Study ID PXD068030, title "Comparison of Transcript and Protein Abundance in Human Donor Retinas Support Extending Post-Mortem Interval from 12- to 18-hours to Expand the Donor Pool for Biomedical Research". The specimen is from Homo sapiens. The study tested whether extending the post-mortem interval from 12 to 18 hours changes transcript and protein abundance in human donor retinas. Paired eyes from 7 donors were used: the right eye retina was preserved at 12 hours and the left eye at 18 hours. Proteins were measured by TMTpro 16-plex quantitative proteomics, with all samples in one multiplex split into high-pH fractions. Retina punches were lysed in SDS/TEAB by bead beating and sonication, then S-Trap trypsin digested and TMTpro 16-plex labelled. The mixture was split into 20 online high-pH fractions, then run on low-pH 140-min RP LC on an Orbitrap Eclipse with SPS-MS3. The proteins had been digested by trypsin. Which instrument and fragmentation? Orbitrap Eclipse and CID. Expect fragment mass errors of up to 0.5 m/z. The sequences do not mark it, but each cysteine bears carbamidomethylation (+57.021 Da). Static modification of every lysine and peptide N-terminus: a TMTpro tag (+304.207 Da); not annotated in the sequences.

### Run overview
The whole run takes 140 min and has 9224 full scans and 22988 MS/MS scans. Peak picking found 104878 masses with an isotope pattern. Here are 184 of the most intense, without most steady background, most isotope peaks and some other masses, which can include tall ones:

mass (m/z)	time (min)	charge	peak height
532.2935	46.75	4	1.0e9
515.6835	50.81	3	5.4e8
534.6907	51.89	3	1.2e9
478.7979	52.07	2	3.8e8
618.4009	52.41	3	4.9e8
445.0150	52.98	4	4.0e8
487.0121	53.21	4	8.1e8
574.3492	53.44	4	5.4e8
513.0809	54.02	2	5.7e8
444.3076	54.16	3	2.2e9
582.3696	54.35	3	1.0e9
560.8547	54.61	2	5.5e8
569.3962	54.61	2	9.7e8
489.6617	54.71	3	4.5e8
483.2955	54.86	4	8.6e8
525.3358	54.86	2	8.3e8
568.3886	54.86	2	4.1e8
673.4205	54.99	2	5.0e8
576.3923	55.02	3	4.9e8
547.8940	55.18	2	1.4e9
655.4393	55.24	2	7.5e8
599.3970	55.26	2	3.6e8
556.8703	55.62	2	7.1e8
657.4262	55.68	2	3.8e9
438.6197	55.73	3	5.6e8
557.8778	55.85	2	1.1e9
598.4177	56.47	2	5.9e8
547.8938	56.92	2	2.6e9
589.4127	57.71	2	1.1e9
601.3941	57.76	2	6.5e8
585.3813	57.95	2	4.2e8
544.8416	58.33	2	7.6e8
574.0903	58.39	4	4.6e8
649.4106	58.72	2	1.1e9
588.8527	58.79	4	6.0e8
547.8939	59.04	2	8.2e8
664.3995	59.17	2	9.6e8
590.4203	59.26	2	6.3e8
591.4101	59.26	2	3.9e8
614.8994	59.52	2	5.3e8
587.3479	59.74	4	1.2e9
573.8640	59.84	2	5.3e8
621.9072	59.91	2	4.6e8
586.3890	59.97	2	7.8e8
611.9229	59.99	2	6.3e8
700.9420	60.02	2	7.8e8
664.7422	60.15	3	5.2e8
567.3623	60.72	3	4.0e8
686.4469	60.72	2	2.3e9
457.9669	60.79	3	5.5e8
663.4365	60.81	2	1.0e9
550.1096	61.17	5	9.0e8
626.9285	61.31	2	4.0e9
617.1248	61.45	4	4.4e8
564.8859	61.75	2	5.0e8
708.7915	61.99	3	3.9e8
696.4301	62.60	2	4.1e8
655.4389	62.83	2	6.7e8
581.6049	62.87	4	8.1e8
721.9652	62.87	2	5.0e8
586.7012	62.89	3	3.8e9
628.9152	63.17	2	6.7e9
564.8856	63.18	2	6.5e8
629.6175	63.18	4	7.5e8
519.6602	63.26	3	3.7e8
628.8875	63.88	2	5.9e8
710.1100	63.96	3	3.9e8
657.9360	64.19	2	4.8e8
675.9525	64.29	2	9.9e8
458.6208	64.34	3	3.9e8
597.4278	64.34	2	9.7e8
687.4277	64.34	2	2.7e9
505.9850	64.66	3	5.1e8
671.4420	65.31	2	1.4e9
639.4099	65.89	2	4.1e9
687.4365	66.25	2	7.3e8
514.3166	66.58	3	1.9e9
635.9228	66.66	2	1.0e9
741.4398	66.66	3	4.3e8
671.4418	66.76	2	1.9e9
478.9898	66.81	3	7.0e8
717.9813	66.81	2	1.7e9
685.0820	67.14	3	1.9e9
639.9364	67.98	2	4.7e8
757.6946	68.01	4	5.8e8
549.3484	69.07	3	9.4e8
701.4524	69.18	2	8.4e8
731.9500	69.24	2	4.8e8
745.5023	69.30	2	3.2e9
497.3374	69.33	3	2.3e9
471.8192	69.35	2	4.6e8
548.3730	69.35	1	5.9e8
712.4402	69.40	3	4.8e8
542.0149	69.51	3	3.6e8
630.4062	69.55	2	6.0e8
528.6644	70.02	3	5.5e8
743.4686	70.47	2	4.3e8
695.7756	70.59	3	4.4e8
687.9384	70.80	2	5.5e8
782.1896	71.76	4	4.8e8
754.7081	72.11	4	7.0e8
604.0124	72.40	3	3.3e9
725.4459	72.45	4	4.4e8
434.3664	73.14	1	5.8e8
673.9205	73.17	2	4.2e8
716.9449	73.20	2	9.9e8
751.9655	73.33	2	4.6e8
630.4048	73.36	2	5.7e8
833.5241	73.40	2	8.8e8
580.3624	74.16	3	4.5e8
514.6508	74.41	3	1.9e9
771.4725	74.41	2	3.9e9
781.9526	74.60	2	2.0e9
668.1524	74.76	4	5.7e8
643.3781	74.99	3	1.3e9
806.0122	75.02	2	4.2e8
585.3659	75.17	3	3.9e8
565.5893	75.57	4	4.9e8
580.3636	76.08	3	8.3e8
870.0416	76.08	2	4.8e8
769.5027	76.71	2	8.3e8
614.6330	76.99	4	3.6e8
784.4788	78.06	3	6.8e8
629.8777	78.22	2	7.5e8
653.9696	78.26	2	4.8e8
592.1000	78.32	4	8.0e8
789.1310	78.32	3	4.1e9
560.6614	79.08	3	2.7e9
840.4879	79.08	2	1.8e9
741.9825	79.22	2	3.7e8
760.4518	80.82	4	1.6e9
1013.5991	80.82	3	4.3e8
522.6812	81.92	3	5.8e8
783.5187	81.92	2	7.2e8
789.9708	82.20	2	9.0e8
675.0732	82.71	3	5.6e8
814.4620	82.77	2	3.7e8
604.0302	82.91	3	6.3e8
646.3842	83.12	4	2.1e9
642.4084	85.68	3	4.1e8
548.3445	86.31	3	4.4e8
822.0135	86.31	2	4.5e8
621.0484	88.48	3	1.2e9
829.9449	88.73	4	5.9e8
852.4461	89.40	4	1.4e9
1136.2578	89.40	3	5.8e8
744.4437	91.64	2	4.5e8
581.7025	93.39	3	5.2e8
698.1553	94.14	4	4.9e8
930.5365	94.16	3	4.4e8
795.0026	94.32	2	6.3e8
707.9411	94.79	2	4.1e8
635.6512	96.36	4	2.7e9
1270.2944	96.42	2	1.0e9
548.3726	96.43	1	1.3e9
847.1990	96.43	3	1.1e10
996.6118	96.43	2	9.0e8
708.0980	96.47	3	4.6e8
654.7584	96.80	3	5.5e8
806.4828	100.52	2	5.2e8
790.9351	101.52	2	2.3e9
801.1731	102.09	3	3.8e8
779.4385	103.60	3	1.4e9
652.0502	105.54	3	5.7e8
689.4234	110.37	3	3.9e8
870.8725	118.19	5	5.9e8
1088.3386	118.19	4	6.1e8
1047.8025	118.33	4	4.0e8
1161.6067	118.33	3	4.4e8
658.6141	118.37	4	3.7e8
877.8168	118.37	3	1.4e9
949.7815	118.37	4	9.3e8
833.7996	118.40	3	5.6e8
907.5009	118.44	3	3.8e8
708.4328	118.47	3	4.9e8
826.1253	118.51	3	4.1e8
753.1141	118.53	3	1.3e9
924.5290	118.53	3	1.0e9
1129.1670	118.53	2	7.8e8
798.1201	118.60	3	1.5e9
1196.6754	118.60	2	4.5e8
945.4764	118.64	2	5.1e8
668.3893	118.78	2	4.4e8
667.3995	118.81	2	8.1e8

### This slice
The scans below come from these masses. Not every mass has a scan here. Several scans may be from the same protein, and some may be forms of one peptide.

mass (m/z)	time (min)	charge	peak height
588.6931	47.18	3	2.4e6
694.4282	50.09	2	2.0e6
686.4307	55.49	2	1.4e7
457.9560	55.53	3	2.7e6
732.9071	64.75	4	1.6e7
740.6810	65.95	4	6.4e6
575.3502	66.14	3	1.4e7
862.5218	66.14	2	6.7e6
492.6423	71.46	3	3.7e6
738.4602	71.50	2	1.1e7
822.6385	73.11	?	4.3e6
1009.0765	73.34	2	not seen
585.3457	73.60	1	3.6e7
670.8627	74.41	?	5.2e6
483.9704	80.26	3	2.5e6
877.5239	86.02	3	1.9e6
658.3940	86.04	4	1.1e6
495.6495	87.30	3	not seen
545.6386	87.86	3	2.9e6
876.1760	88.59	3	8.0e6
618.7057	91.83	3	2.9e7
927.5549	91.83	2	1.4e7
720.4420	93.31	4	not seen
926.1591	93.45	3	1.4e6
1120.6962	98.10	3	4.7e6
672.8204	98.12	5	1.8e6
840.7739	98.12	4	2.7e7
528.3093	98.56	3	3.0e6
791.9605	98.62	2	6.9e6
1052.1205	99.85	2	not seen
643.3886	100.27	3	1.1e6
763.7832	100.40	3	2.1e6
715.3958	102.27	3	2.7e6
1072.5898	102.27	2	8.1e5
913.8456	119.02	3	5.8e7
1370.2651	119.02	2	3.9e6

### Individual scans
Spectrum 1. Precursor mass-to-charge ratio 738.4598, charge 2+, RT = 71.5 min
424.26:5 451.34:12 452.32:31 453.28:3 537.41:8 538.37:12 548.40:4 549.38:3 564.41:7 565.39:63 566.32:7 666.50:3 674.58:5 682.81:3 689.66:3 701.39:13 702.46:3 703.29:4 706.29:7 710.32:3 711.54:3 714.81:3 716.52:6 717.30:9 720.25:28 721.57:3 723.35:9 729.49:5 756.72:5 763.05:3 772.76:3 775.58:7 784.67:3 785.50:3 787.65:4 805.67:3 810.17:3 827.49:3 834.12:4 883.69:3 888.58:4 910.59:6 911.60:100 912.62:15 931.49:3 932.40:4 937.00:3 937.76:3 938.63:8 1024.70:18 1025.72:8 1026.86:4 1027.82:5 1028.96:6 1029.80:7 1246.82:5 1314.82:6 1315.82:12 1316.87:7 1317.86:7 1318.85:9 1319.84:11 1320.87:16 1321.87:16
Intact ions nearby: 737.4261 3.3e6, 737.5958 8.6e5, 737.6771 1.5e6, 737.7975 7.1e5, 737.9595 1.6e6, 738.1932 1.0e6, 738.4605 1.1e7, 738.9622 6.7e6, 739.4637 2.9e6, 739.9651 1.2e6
Interpreted peaks: y1 451.34, y2 538.37, y3 701.39, y5 911.60, y6 1024.70, b1 452.32, b2 565.39, b4 775.58, b5 938.63, a1 424.26, a2 537.41, a5 910.59, precursor-H2O++ 729.49, b1 M+1 453.28, b2 M+1 566.32, y3 M+1 702.46, y5 M+1 912.62
Call: FIPLYSK (very likely)

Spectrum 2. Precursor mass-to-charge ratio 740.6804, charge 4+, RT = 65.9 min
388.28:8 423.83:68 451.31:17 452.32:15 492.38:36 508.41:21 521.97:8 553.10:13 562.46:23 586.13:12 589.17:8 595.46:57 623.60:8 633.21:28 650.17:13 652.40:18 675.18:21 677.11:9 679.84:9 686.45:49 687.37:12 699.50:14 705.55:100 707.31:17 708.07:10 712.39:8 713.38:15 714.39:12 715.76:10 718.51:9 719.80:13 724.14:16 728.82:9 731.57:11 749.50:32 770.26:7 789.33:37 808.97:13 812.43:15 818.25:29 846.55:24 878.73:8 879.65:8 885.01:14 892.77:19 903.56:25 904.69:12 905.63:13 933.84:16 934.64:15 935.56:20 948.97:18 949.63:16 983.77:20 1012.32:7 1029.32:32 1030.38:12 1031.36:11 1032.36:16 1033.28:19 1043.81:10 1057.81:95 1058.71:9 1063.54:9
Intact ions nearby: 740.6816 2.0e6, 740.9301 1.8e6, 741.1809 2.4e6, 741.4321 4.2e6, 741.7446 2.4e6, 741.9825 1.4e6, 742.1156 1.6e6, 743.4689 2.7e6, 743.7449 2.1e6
Interpreted peaks: y1 451.31, y2 508.41, y3 595.46, y4 652.40, y5 749.50, y6 846.55, y6++ 423.83, y7 903.56, y8 1063.54, y9++ 589.17, b3 705.55, b5 905.63, b6++ 521.97, b10++ 892.77, b12++ 1029.32, b13++ 1057.81, b15+++ 770.26, b16+++ 789.33, y7 M+1 904.69
Call: TWLAEHKPLVLCGPPGSGK (near certain)

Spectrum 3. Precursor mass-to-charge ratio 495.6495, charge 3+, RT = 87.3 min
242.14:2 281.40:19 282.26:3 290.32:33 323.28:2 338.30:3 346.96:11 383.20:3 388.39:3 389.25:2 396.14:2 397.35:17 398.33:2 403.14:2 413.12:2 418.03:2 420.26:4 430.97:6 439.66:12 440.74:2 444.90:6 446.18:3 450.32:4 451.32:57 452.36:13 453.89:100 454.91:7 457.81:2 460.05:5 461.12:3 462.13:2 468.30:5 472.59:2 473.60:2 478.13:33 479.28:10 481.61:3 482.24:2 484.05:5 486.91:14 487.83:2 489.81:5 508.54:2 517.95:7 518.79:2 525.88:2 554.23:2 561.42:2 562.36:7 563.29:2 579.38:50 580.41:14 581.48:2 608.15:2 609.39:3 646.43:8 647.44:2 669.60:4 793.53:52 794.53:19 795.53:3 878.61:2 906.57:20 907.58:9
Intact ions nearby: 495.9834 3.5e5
Interpreted peaks: y1 451.32, y2 579.38, y2++ 290.32, y3++ 346.96, y4++ 420.26, y5++ 478.13, b3 646.43, b4 793.53, b4++ 397.35, b5 906.57, b5++ 453.89, b6++ 517.95, y2-H2O 561.42, y2-NH3 562.36, y1 M+1 452.36, y2-NH3 M+1 563.29, y2 M+1 580.41, b3 M+1 647.44, b4 M+1 794.53, b5 M+1 907.58
Call: LLDFLQK (near certain)

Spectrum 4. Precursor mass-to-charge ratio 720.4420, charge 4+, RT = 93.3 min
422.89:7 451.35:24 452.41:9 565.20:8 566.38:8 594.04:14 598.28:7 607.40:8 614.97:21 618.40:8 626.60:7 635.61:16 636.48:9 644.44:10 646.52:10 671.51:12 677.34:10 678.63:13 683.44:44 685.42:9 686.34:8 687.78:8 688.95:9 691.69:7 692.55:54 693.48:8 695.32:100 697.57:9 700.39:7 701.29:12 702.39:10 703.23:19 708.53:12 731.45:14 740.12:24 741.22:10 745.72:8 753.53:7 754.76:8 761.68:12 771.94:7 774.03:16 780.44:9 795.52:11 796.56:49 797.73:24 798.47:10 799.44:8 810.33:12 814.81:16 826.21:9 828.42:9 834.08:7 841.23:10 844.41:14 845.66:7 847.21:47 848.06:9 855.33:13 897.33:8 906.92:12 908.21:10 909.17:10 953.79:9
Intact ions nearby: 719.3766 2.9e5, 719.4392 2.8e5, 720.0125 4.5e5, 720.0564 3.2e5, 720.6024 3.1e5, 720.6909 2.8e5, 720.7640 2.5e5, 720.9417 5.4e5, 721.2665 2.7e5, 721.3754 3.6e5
Interpreted peaks: y9++ 683.44, y10++ 740.12, y12++ 847.21, y12+++ 565.20, y14++ 953.79, b3 618.40, b4 731.45, b5 844.41, b12++ 826.21, b13+++ 695.32, y7 or y11++ 796.56
Call: IAELLENVTLIHKPVSLQPR (near certain)

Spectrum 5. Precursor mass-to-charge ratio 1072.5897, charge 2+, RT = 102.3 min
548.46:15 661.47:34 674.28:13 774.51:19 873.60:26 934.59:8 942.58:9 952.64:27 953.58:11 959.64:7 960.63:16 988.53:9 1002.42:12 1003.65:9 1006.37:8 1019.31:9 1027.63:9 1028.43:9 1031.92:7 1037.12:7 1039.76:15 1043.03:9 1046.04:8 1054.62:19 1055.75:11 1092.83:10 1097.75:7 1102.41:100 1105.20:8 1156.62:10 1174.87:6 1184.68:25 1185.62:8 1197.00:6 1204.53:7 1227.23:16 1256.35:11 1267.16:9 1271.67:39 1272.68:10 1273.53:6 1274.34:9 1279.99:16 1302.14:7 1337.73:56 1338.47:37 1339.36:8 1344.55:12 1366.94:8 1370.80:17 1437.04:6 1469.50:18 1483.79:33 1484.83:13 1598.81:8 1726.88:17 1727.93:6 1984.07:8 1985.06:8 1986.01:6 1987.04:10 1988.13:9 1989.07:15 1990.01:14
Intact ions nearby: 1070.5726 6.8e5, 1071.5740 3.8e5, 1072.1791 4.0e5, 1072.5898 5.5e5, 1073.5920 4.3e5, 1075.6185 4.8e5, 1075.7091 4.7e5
Interpreted peaks: y7 988.53, y9 1184.68, y10 1271.67, y11 1370.80, y12 1483.79, y13 1598.81, y14 1726.88, b3 661.47, b4 774.51, b5 873.60, b6 960.63, b8 1156.62, b6-H2O 942.58, b7-H2O 1039.76, y9 M+1 1185.62, y10 M+1 1272.68, y12 M+1 1484.83, y14 M+1 1727.93
Call: LQDLVSPVYSYLWTR (near certain)

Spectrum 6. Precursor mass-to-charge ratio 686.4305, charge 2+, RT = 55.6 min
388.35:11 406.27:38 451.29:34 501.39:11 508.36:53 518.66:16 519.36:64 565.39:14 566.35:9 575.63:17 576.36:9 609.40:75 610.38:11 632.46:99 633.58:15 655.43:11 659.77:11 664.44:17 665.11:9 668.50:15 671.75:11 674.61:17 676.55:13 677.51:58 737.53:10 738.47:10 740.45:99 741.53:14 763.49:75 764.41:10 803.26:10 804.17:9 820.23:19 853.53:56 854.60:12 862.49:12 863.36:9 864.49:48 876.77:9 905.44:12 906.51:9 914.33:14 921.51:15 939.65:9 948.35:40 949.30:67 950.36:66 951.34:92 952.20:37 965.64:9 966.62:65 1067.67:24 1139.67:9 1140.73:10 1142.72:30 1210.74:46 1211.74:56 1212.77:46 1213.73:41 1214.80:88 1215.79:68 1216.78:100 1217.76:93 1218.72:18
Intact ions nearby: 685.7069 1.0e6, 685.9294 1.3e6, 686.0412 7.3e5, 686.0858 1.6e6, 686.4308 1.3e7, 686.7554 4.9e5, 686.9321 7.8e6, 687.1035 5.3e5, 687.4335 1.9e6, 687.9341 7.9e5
Interpreted peaks: y1 451.29, y2 508.36, y3 609.40, y4 740.45, y5 853.53, y6 966.62, b1 406.27, b2 519.36, b3 632.46, b4 763.49, b5 864.49, b6 921.51, b2-H2O 501.39, precursor-H2O++ 677.51, y3 M+1 610.38, b3 M+1 633.58, y4 M+1 741.53, b4 M+1 764.41, y5 M+1 854.60
Call: TLLMTGK (very likely)

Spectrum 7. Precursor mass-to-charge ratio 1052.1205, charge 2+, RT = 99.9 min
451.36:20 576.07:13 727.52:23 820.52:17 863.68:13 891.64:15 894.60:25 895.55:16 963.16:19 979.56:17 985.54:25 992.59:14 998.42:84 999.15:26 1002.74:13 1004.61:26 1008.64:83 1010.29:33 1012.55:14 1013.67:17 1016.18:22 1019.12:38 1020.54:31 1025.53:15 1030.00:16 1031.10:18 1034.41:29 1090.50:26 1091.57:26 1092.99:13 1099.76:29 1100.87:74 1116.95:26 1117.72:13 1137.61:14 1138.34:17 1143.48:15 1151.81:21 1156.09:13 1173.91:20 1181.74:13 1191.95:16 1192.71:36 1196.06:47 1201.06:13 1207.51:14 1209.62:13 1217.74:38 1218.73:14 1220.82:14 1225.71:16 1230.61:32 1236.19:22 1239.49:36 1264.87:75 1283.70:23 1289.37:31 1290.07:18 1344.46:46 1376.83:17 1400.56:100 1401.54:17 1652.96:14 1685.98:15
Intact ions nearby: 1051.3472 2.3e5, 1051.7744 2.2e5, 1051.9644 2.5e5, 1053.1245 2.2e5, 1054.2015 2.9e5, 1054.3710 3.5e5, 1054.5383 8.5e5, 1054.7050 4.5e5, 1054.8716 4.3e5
Interpreted peaks: y6 727.52, y9 1012.55, y10 1099.76, y12 1283.70, y16 1685.98, b5 820.52, b6 891.64, b7 1004.61, b8 1091.57, b9 1192.71, b11 1376.83, y8-NH3 894.60, y8-NH3 M+1 895.55
Call: LSLSN(deam)AISTALPLTQLR (toss-up)

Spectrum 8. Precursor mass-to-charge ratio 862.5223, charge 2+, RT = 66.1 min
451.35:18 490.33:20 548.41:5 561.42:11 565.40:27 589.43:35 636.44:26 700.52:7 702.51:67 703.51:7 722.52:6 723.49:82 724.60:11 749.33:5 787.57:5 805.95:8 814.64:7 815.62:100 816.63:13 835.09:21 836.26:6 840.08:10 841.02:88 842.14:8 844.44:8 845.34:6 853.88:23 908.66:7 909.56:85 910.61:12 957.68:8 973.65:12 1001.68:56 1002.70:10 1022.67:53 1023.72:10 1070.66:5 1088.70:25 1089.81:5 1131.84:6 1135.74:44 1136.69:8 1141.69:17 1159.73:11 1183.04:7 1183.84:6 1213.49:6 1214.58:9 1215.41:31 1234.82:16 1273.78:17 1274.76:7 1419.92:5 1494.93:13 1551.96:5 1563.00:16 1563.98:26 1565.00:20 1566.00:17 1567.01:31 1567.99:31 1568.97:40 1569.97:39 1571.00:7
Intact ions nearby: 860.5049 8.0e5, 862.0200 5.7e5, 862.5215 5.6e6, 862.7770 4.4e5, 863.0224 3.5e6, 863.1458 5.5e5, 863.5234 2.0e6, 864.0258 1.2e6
Interpreted peaks: y1 451.35, y2 565.40, y3 636.44, y4 723.49, y5 909.56, y6 1022.67, y7 1135.74, y8 1234.82, b2 490.33, b3 589.43, b4 702.51, b5 815.62, b6 1001.68, b7 1088.70, b8 1159.73, b9 1273.78, y2-NH3 548.41, b7-H2O 1070.66, b8-H2O 1141.69, a3 561.42, a5 787.57, a6 973.65, precursor-H2O++ 853.88, b4 M+1 703.51, y4 M+1 724.60, b5 M+1 816.63, y5 M+1 910.61, b6 M+1 1002.70, y6 M+1 1023.72, b7 M+1 1089.81, y7 M+1 1136.69, b9 M+1 1274.76
Call: GQVLLWSANK (near certain)

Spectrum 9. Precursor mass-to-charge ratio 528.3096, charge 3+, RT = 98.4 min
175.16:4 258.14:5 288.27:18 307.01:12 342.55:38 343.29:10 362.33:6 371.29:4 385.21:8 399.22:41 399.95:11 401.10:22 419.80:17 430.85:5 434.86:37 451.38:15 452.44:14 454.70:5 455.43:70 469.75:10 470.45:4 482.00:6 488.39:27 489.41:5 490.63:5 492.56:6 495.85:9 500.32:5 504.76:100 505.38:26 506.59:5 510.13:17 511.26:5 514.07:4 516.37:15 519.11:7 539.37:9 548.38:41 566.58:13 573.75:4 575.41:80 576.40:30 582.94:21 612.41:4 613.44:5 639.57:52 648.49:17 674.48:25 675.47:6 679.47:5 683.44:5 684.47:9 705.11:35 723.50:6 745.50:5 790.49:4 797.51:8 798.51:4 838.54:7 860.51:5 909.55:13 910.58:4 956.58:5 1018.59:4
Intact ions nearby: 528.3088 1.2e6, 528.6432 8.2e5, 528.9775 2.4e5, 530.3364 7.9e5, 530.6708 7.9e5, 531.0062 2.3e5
Interpreted peaks: y1 175.16, y2 288.27, y4 488.39, y5 575.41, y6 674.48, y7 745.50, y8 860.51, y8++ 430.85, b4 723.50, b5 838.54, b5++ 419.80, b6 909.55, b6++ 455.43, b10++ 648.49, b11++ 705.11, y4-H2O 470.45, b8-H2O++ 539.37, b9-H2O++ 582.94, b10-H2O++ 639.57, b7++ or y9++ 504.76, a3 or b8++ 548.38, y4 M+1 489.41, y6 M+1 675.47, b6 M+1 910.58
Call: ASLFDAVSSLIR (near certain)

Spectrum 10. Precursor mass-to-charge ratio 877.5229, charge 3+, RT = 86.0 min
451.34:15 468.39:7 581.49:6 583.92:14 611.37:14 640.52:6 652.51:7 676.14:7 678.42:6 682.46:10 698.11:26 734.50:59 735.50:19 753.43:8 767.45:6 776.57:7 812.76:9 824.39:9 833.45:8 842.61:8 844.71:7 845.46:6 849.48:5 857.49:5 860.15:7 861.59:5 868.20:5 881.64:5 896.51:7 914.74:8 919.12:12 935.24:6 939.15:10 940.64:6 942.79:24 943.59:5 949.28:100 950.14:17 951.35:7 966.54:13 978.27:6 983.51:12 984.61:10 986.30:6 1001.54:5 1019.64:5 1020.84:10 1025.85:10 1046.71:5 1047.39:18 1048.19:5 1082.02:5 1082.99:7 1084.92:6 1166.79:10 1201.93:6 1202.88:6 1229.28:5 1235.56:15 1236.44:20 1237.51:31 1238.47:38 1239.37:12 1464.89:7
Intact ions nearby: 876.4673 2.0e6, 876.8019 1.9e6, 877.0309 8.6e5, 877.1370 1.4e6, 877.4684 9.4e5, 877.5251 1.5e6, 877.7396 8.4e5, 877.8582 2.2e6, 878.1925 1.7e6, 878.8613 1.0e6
Interpreted peaks: y1 451.34, y3 734.50, y4 1166.79, y4++ 583.92, y9++ 824.39, y10++ 868.20, y12++ 1025.85, b1 468.39, b2 581.49, b3 767.45, b4 896.51, b5 983.51, b10 1464.89, b11++ 949.28, y3 M+1 735.50
Call: YLWESPSLAIKPWK (near certain)

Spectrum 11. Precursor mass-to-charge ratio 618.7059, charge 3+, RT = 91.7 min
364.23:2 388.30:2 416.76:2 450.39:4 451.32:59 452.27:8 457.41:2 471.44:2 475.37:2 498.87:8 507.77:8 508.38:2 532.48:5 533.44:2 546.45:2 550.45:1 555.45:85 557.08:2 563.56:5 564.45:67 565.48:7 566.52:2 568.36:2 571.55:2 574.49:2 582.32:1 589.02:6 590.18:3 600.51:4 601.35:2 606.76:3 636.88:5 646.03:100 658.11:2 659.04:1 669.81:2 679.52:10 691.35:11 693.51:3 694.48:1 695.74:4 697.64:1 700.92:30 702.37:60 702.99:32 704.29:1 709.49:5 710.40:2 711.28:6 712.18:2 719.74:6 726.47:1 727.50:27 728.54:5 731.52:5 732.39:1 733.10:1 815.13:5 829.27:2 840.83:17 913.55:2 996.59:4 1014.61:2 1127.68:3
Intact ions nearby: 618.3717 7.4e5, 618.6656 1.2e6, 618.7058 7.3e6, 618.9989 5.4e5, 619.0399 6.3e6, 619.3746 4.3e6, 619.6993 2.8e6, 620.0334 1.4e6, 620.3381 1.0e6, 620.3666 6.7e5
Interpreted peaks: y1 451.32, y2 564.45, y3 727.50, y4 840.83, b5 913.55, b5++ 457.41, b6 1014.61, b6++ 507.77, b7 1127.68, b8++ 646.03, b9++ 702.37, y2-H2O 546.45, y3-H2O 709.49, b6-H2O 996.59, b6-H2O++ 498.87, b7-H2O++ 555.45, y1 M+1 452.27, y2 M+1 565.48, y3-H2O M+1 710.40, y3 M+1 728.54
Call: YLNFATLYLK (near certain)

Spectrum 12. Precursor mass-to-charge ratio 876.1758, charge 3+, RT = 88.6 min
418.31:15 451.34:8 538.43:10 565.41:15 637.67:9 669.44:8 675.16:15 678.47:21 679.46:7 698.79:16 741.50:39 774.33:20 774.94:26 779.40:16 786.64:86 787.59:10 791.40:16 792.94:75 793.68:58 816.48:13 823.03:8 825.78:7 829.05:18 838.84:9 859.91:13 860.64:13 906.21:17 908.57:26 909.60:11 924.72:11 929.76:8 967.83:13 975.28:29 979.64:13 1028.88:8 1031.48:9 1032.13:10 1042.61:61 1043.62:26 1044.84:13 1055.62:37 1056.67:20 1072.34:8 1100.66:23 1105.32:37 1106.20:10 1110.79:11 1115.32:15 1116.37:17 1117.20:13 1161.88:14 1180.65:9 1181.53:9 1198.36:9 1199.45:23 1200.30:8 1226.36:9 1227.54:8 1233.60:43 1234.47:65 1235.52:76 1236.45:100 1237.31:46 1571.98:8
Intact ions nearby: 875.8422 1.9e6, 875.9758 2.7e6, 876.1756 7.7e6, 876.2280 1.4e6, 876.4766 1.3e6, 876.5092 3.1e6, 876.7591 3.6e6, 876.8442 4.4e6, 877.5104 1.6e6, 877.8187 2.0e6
Interpreted peaks: y1 451.34, y2 538.43, y3 669.44, y4 816.48, y6 1042.61, y8 1571.98, y8++ 786.64, y9++ 859.91, y10++ 924.72, y11++ 975.28, y12++ 1031.48, y13++ 1105.32, b1 418.31, b2 565.41, b3 678.47, b4 779.40, b5 908.57, b6 1055.62, b8++ 792.94, b10++ 906.21, b11++ 979.64, b3 M+1 679.46, b5 M+1 909.60, y6 M+1 1043.62, b6 M+1 1056.67
Call: LFITEFPKPEFMSK (near certain)

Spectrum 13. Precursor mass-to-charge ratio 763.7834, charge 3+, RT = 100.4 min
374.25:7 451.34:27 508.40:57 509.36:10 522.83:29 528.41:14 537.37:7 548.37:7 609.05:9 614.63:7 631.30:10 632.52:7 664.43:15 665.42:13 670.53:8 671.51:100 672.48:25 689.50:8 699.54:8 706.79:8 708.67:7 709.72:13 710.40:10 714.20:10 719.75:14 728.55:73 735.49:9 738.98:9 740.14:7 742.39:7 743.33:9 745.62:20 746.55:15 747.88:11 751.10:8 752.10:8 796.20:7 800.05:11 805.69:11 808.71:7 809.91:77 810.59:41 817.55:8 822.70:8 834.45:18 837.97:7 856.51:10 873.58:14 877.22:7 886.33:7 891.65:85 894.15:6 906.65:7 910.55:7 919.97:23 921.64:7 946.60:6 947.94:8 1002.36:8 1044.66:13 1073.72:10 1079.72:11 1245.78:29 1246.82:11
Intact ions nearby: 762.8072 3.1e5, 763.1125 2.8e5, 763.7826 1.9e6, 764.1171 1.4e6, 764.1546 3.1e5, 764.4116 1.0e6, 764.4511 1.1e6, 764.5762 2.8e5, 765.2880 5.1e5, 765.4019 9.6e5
Interpreted peaks: y1 451.34, y2 508.40, y3 671.51, y4 834.45, y6 1044.66, y6++ 522.83, y8++ 609.05, y13++ 886.33, b3 632.52, b4 745.62, b5 873.58, b7 1073.72, b7++ 537.37, b9 1245.78, b11++ 728.55, b12++ 809.91, b13++ 891.65, b14++ 919.97, y13-H2O++ 877.22, b5-NH3 856.51, b7-H2O++ 528.41, y2 M+1 509.36, y3 M+1 672.48, b9 M+1 1246.82
Call: LTILQSLGDPLYYGK (near certain)

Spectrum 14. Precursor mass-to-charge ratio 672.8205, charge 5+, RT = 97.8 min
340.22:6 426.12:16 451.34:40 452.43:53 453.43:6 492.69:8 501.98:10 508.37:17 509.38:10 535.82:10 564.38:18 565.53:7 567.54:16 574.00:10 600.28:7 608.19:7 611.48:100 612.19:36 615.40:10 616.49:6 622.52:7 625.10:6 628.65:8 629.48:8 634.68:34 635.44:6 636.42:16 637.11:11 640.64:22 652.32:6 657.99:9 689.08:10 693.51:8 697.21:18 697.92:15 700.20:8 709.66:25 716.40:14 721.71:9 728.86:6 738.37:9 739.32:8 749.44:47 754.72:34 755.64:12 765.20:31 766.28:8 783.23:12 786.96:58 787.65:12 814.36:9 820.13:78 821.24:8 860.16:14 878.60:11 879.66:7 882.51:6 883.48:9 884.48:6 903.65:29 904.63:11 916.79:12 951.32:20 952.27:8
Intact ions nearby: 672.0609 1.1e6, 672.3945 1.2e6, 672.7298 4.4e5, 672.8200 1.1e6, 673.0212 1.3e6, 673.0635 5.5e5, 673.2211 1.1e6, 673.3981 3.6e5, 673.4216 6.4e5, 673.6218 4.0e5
Interpreted peaks: y1 451.34, y2 564.38, y3 693.51, y5 903.65, y5++ 452.43, y6++ 501.98, y8++ 608.19, y11++ 721.71, y12++ 765.20, y14++ 878.60, b2++ 426.12, b6++ 625.10, b7++ 689.08, b10++ 860.16, b11++ 916.79, y2 M+1 565.53, y5 M+1 904.63
Call: IKPSTLQVENISIGGVLVPLELK (near certain)

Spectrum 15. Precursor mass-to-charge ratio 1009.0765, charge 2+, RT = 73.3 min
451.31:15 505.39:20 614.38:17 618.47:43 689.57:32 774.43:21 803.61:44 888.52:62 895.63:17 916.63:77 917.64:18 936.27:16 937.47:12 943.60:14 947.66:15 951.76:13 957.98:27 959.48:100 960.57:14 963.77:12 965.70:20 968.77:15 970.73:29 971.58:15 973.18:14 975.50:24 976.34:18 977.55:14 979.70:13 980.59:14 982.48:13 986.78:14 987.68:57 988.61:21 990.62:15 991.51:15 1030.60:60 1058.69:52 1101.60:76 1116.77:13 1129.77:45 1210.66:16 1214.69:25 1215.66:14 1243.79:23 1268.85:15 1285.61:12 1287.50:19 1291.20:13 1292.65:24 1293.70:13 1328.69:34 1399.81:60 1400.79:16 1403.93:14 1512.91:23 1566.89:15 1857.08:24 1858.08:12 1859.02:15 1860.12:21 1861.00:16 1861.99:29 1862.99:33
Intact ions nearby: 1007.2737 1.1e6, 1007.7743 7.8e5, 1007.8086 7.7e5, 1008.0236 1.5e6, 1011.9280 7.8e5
Interpreted peaks: y1 451.31, y2 614.38, y3 774.43, y4 888.52, y5 959.48, y6 1030.60, y7 1101.60, y8 1214.69, y9 1328.69, y10 1399.81, y11 1512.91, b2 505.39, b3 618.47, b4 689.57, b5 803.61, b6 916.63, b7 987.68, b8 1058.69, b9 1129.77, b10 1243.79, b11 1403.93, b12 1566.89, b7-NH3 970.73, b6 M+1 917.64, y5 M+1 960.57, b7-NH3 M+1 971.58, b7 M+1 988.61, y8 M+1 1215.66, y10 M+1 1400.79
Call: SLIANLAAANCYK (near certain)

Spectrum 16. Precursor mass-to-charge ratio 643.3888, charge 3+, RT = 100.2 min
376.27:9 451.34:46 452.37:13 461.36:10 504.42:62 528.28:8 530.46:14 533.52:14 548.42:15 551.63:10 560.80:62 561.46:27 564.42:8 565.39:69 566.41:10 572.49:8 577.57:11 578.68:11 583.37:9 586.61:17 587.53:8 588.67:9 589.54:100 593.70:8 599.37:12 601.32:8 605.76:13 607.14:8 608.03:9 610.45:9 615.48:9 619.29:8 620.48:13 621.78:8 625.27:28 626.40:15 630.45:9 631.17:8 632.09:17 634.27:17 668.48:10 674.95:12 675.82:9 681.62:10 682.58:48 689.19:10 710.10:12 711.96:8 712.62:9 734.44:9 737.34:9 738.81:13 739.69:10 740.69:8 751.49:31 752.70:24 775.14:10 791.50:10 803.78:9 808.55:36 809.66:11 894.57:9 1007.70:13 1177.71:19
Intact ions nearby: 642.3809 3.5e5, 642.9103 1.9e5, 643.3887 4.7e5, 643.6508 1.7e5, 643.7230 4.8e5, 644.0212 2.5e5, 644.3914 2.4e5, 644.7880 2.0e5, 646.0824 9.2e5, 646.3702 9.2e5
Interpreted peaks: y1 451.34, y2 565.39, y3 751.49, y4 808.55, b1 376.27, b5 894.57, b6 1007.70, b6++ 504.42, b7++ 560.80, b8 1177.71, b8++ 589.54, b9++ 682.58, y3-NH3 734.44, y4-NH3 791.50, a2 or y5++ 461.36, y1 M+1 452.37, y2 M+1 566.41, y4 M+1 809.66
Call: ALIYEIIGWNK (near certain)

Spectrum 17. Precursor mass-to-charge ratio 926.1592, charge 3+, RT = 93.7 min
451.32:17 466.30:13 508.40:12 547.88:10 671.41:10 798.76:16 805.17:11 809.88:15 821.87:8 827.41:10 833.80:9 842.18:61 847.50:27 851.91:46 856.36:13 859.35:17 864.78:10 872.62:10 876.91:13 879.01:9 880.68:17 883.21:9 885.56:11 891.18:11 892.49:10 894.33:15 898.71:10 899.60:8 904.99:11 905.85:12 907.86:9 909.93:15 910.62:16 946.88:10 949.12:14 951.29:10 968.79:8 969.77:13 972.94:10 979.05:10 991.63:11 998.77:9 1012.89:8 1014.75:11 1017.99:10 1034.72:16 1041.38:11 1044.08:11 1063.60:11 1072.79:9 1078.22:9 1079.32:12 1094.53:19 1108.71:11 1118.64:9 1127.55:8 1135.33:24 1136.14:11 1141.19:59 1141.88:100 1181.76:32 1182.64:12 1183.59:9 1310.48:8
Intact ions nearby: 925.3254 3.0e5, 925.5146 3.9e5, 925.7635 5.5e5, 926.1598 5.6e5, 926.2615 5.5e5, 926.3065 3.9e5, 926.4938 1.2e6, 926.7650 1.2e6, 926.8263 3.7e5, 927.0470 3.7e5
Interpreted peaks: y1 451.32, y2 508.40, y3 671.41, y6 1094.53, y10++ 798.76, y13++ 949.12, y16++ 1078.22, b6 880.68, b8 1034.72, b9 1181.76, b13++ 842.18, b9 M+1 1182.64
Call: FGLGNSPGFPLQYYPYYGK (near certain)

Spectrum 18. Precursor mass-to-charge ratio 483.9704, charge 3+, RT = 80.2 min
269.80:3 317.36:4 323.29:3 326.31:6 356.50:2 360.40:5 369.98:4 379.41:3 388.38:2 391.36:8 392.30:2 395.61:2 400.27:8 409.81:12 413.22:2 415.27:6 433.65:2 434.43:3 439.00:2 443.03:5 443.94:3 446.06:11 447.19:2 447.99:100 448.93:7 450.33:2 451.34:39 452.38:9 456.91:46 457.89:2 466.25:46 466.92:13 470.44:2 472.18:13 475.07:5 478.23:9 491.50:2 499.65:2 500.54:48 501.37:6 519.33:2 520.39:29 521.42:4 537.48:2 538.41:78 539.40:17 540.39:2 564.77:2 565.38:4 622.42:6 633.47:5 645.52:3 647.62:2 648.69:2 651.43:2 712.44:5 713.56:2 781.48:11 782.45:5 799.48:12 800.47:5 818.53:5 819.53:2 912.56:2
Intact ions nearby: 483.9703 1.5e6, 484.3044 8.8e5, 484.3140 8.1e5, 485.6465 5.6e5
Interpreted peaks: y1 451.34, y2 538.41, b2 565.38, b3 712.44, b4 799.48, b4++ 400.27, b5 912.56, b5++ 456.91, b6++ 500.54, y2-H2O 520.39, y3-H2O 633.47, b4-H2O 781.48, b5-H2O++ 447.99, a2 537.48, precursor-H2O+++ 478.23, y2 M+1 539.40, b3 M+1 713.56, b4-H2O M+1 782.45, b4 M+1 800.47
Call: FLFSISK (likely); FLFSLSK (long shot)
I/L variants: identical fragment masses.

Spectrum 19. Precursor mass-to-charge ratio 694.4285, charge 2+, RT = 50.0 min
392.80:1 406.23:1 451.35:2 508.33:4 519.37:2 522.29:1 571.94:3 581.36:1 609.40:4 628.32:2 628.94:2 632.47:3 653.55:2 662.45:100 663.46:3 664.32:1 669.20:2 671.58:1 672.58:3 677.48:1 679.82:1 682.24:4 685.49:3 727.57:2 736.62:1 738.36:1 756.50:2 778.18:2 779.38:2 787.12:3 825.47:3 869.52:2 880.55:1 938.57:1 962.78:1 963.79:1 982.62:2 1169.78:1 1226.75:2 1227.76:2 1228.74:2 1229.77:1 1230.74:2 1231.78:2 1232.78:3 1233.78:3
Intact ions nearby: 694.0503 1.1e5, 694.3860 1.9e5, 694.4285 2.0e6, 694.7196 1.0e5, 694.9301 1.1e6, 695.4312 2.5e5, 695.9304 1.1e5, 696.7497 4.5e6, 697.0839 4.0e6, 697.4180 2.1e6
Compared with scan 6, this peptide measures about 16.00 Da heavier. The peaks in common include that scan's b3, y1, y2 and y3. Moved by the same mass: scan 6's b5 to 880.55, y4 to 756.50.
Interpreted peaks: y1 451.35, y2 508.33, y3 609.40, y4 756.50, b3 632.47, b5 880.55, precursor-H2O++ 685.49
Call: TLLM(ox)TGK (very likely)

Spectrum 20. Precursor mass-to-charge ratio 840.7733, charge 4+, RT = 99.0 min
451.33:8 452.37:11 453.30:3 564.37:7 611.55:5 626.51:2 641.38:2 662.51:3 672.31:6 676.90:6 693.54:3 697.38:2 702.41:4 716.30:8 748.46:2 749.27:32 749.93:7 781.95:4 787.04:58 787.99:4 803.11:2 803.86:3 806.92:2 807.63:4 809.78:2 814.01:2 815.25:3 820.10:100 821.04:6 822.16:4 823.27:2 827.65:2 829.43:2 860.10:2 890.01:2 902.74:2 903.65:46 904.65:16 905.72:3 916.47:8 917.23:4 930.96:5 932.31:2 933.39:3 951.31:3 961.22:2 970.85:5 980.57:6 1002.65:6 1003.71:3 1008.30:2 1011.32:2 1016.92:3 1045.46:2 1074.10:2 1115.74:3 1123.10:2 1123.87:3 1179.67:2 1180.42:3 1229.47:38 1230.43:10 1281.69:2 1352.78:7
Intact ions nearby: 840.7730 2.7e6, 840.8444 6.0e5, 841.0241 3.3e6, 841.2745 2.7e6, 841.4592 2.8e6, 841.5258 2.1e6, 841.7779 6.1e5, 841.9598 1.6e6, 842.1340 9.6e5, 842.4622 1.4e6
Same neutral mass as scan 14, at another charge. The peaks in common include scan 14's b11++, y1, y2, y3, y5 and y5++.
Interpreted peaks: y1 451.33, y2 564.37, y3 693.54, y5 903.65, y5++ 452.37, y6 1002.65, y7 1115.74, b11++ 916.47, b17++ 1179.67, b18++ 1229.47, y5 M+1 904.65, y6 M+1 1003.71
Call: IKPSTLQVENISIGGVLVPLELK (near certain)

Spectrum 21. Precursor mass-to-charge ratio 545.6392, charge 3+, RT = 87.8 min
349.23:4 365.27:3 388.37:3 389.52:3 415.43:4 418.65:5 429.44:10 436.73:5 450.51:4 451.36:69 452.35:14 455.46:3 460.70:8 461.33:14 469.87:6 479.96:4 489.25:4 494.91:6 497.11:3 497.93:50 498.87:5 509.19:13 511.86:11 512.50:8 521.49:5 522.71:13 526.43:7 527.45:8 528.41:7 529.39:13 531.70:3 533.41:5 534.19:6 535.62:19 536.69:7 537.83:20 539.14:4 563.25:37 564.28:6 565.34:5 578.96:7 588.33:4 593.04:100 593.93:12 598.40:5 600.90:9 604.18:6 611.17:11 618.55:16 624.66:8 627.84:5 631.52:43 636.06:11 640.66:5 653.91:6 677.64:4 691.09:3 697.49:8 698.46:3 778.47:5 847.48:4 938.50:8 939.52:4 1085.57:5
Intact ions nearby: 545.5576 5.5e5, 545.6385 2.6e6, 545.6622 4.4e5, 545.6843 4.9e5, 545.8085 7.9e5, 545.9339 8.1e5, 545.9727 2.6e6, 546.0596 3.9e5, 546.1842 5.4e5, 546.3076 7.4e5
Interpreted peaks: y1 451.36, y3 697.49, y4++ 429.44, y5++ 479.96, b3 778.47, b4 938.50, b5 1085.57, b6++ 593.04, y2-NH3 533.41, b4-H2O++ 460.70, y1 M+1 452.35, y3 M+1 698.46, b4 M+1 939.52
Call: WWTCFVK (likely)

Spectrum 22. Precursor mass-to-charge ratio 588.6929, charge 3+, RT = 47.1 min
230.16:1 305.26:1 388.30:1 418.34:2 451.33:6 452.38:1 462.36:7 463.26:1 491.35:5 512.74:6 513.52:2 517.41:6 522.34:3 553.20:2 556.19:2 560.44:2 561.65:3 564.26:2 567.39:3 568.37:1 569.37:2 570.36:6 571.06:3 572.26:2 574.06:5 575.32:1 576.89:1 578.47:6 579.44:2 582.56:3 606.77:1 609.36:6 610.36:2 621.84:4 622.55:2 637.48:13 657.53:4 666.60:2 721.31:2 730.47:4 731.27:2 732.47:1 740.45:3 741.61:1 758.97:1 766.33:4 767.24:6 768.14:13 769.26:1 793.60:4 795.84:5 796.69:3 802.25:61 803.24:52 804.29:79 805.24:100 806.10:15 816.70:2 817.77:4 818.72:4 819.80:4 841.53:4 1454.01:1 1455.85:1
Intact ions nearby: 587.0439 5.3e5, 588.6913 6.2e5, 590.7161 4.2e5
Interpreted peaks: y1 451.33, y2 522.34, y3 609.36, y4 740.45, y5 841.53, y6++ 637.48, b1 491.35, b2++ 462.36, b4++ 578.47, b5++ 621.84, b6++ 657.53, y1 M+1 452.38, y3 M+1 610.36, y4 M+1 741.61
Call: WKTMSAK (very likely)

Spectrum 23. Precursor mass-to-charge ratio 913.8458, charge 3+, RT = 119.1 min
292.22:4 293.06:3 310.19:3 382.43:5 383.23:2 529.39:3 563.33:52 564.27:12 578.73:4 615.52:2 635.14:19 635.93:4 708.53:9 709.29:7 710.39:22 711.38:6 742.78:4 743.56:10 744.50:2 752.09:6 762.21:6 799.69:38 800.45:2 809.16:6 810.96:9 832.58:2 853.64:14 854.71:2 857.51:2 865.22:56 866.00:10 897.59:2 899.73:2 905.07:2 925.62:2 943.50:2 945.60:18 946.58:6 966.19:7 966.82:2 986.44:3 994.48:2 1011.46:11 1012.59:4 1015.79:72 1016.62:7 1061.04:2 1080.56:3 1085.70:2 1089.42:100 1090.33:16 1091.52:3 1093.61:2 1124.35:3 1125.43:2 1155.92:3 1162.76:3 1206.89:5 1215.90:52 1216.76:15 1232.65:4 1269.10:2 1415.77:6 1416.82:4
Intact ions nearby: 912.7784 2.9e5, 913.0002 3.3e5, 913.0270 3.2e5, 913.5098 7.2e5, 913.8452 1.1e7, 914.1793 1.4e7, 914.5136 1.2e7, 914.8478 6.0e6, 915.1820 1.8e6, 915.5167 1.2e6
Interpreted peaks: y2 310.19, y5 563.33, y6 710.39, y9 1011.46, b5 832.58, b6 945.60, b9++ 635.14, b10 1415.77, b10++ 708.53, b11++ 752.09, b13++ 865.22, b15++ 966.19, b16++ 1015.79, b17++ 1089.42, b20++ 1215.90, y2-H2O 292.22, y9-NH3 994.48, b12-H2O++ 799.69, y5 M+1 564.27, y6 M+1 711.38, b6 M+1 946.58, y9 M+1 1012.59, b10 M+1 1416.82
Call: LVAEDIPLLFSLLSDVFPGVQY (very likely)

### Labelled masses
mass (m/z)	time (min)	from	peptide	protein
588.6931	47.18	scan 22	WKTMSAK	HMGB1 (or a close relative)
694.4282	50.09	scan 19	TLLM(ox)TGK	PDE6B (or a close relative)
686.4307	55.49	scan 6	TLLMTGK	PDE6B (or a close relative)
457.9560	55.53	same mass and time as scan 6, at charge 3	TLLMTGK	PDE6B (or a close relative)
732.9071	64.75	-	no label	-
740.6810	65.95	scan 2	TWLAEHKPLVLCGPPGSGK	DYNC1H1
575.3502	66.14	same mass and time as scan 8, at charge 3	GQVLLWSANK	PDE6B
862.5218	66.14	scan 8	GQVLLWSANK	PDE6B
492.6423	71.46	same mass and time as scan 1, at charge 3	FIPLYSK	USP10
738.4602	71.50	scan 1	FIPLYSK	USP10
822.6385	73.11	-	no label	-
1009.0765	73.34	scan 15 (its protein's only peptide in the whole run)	SLIANLAAANCYK	ADK (rests on one peptide)
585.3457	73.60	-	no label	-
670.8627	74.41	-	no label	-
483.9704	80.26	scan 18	FLFSISK (I or L uncertain)	PDE6B (or a close relative)
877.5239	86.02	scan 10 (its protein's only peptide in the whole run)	YLWESPSLAIKPWK	ELP1 (rests on one peptide)
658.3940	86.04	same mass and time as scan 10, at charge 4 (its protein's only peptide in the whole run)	YLWESPSLAIKPWK	ELP1 (rests on one peptide)
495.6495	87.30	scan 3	LLDFLQK	SUPT20H
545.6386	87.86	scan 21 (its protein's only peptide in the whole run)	WWTCFVK (uncertain)	ARPC3, if the peptide is right (rests on one peptide)
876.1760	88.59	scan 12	LFITEFPKPEFMSK	PRKAG1
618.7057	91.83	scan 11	YLNFATLYLK	PDE6B
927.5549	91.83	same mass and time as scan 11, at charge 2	YLNFATLYLK	PDE6B
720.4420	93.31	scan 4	IAELLENVTLIHKPVSLQPR	USP10
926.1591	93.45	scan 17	FGLGNSPGFPLQYYPYYGK	ATP1B1
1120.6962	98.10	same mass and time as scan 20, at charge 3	IKPSTLQVENISIGGVLVPLELK	CNRIP1
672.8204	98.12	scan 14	IKPSTLQVENISIGGVLVPLELK	CNRIP1
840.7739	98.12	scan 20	IKPSTLQVENISIGGVLVPLELK	CNRIP1
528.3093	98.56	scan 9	ASLFDAVSSLIR	PRKAG1
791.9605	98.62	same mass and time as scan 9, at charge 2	ASLFDAVSSLIR	PRKAG1
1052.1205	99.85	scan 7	LSLSN(deam)AISTALPLTQLR (uncertain)	DYNC1H1, if the peptide is right
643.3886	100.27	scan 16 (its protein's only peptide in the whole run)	ALIYEIIGWNK	IFT70A (rests on one peptide)
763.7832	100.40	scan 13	LTILQSLGDPLYYGK	SUPT20H
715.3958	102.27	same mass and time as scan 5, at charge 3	LQDLVSPVYSYLWTR	EARS2
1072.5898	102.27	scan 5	LQDLVSPVYSYLWTR	EARS2
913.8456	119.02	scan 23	LVAEDIPLLFSLLSDVFPGVQY	DYNC1H1
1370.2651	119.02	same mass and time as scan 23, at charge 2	LVAEDIPLLFSLLSDVFPGVQY	DYNC1H1

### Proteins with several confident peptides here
- Scans 1 and 4: 2 peptides of Ubiquitin carboxyl-terminal hydrolase 10 (USP10, Q14694). These scans cover residues 396-415 and 445-451 of its 798 residues.
- Scans 2 and 23: 2 peptides of Cytoplasmic dynein 1 heavy chain 1 (DYNC1H1, Q14204). These scans cover residues 2149-2170 and 2583-2601 of its 4646 residues. Scan 7 may belong here too.
- Scans 3 and 13: 2 peptides of Transcription factor SPT20 homolog (SUPT20H, Q8NEM7). These scans cover residues 263-269 and 352-366 of its 779 residues.
- Scans 6, 8, 11, 18 and 19: 4 peptides of Rod cGMP-specific 3',5'-cyclic phosphodiesterase subunit beta (PDE6B, P35913). These scans cover residues 212-221, 236-245, 543-549 and 571-577 of its 854 residues. 2 of the peptides could also come from a close relative.
- Scans 9 and 12: 2 peptides of 5'-AMP-activated protein kinase subunit gamma-1 (PRKAG1, P54619). These scans cover residues 136-147 and 178-191 of its 331 residues.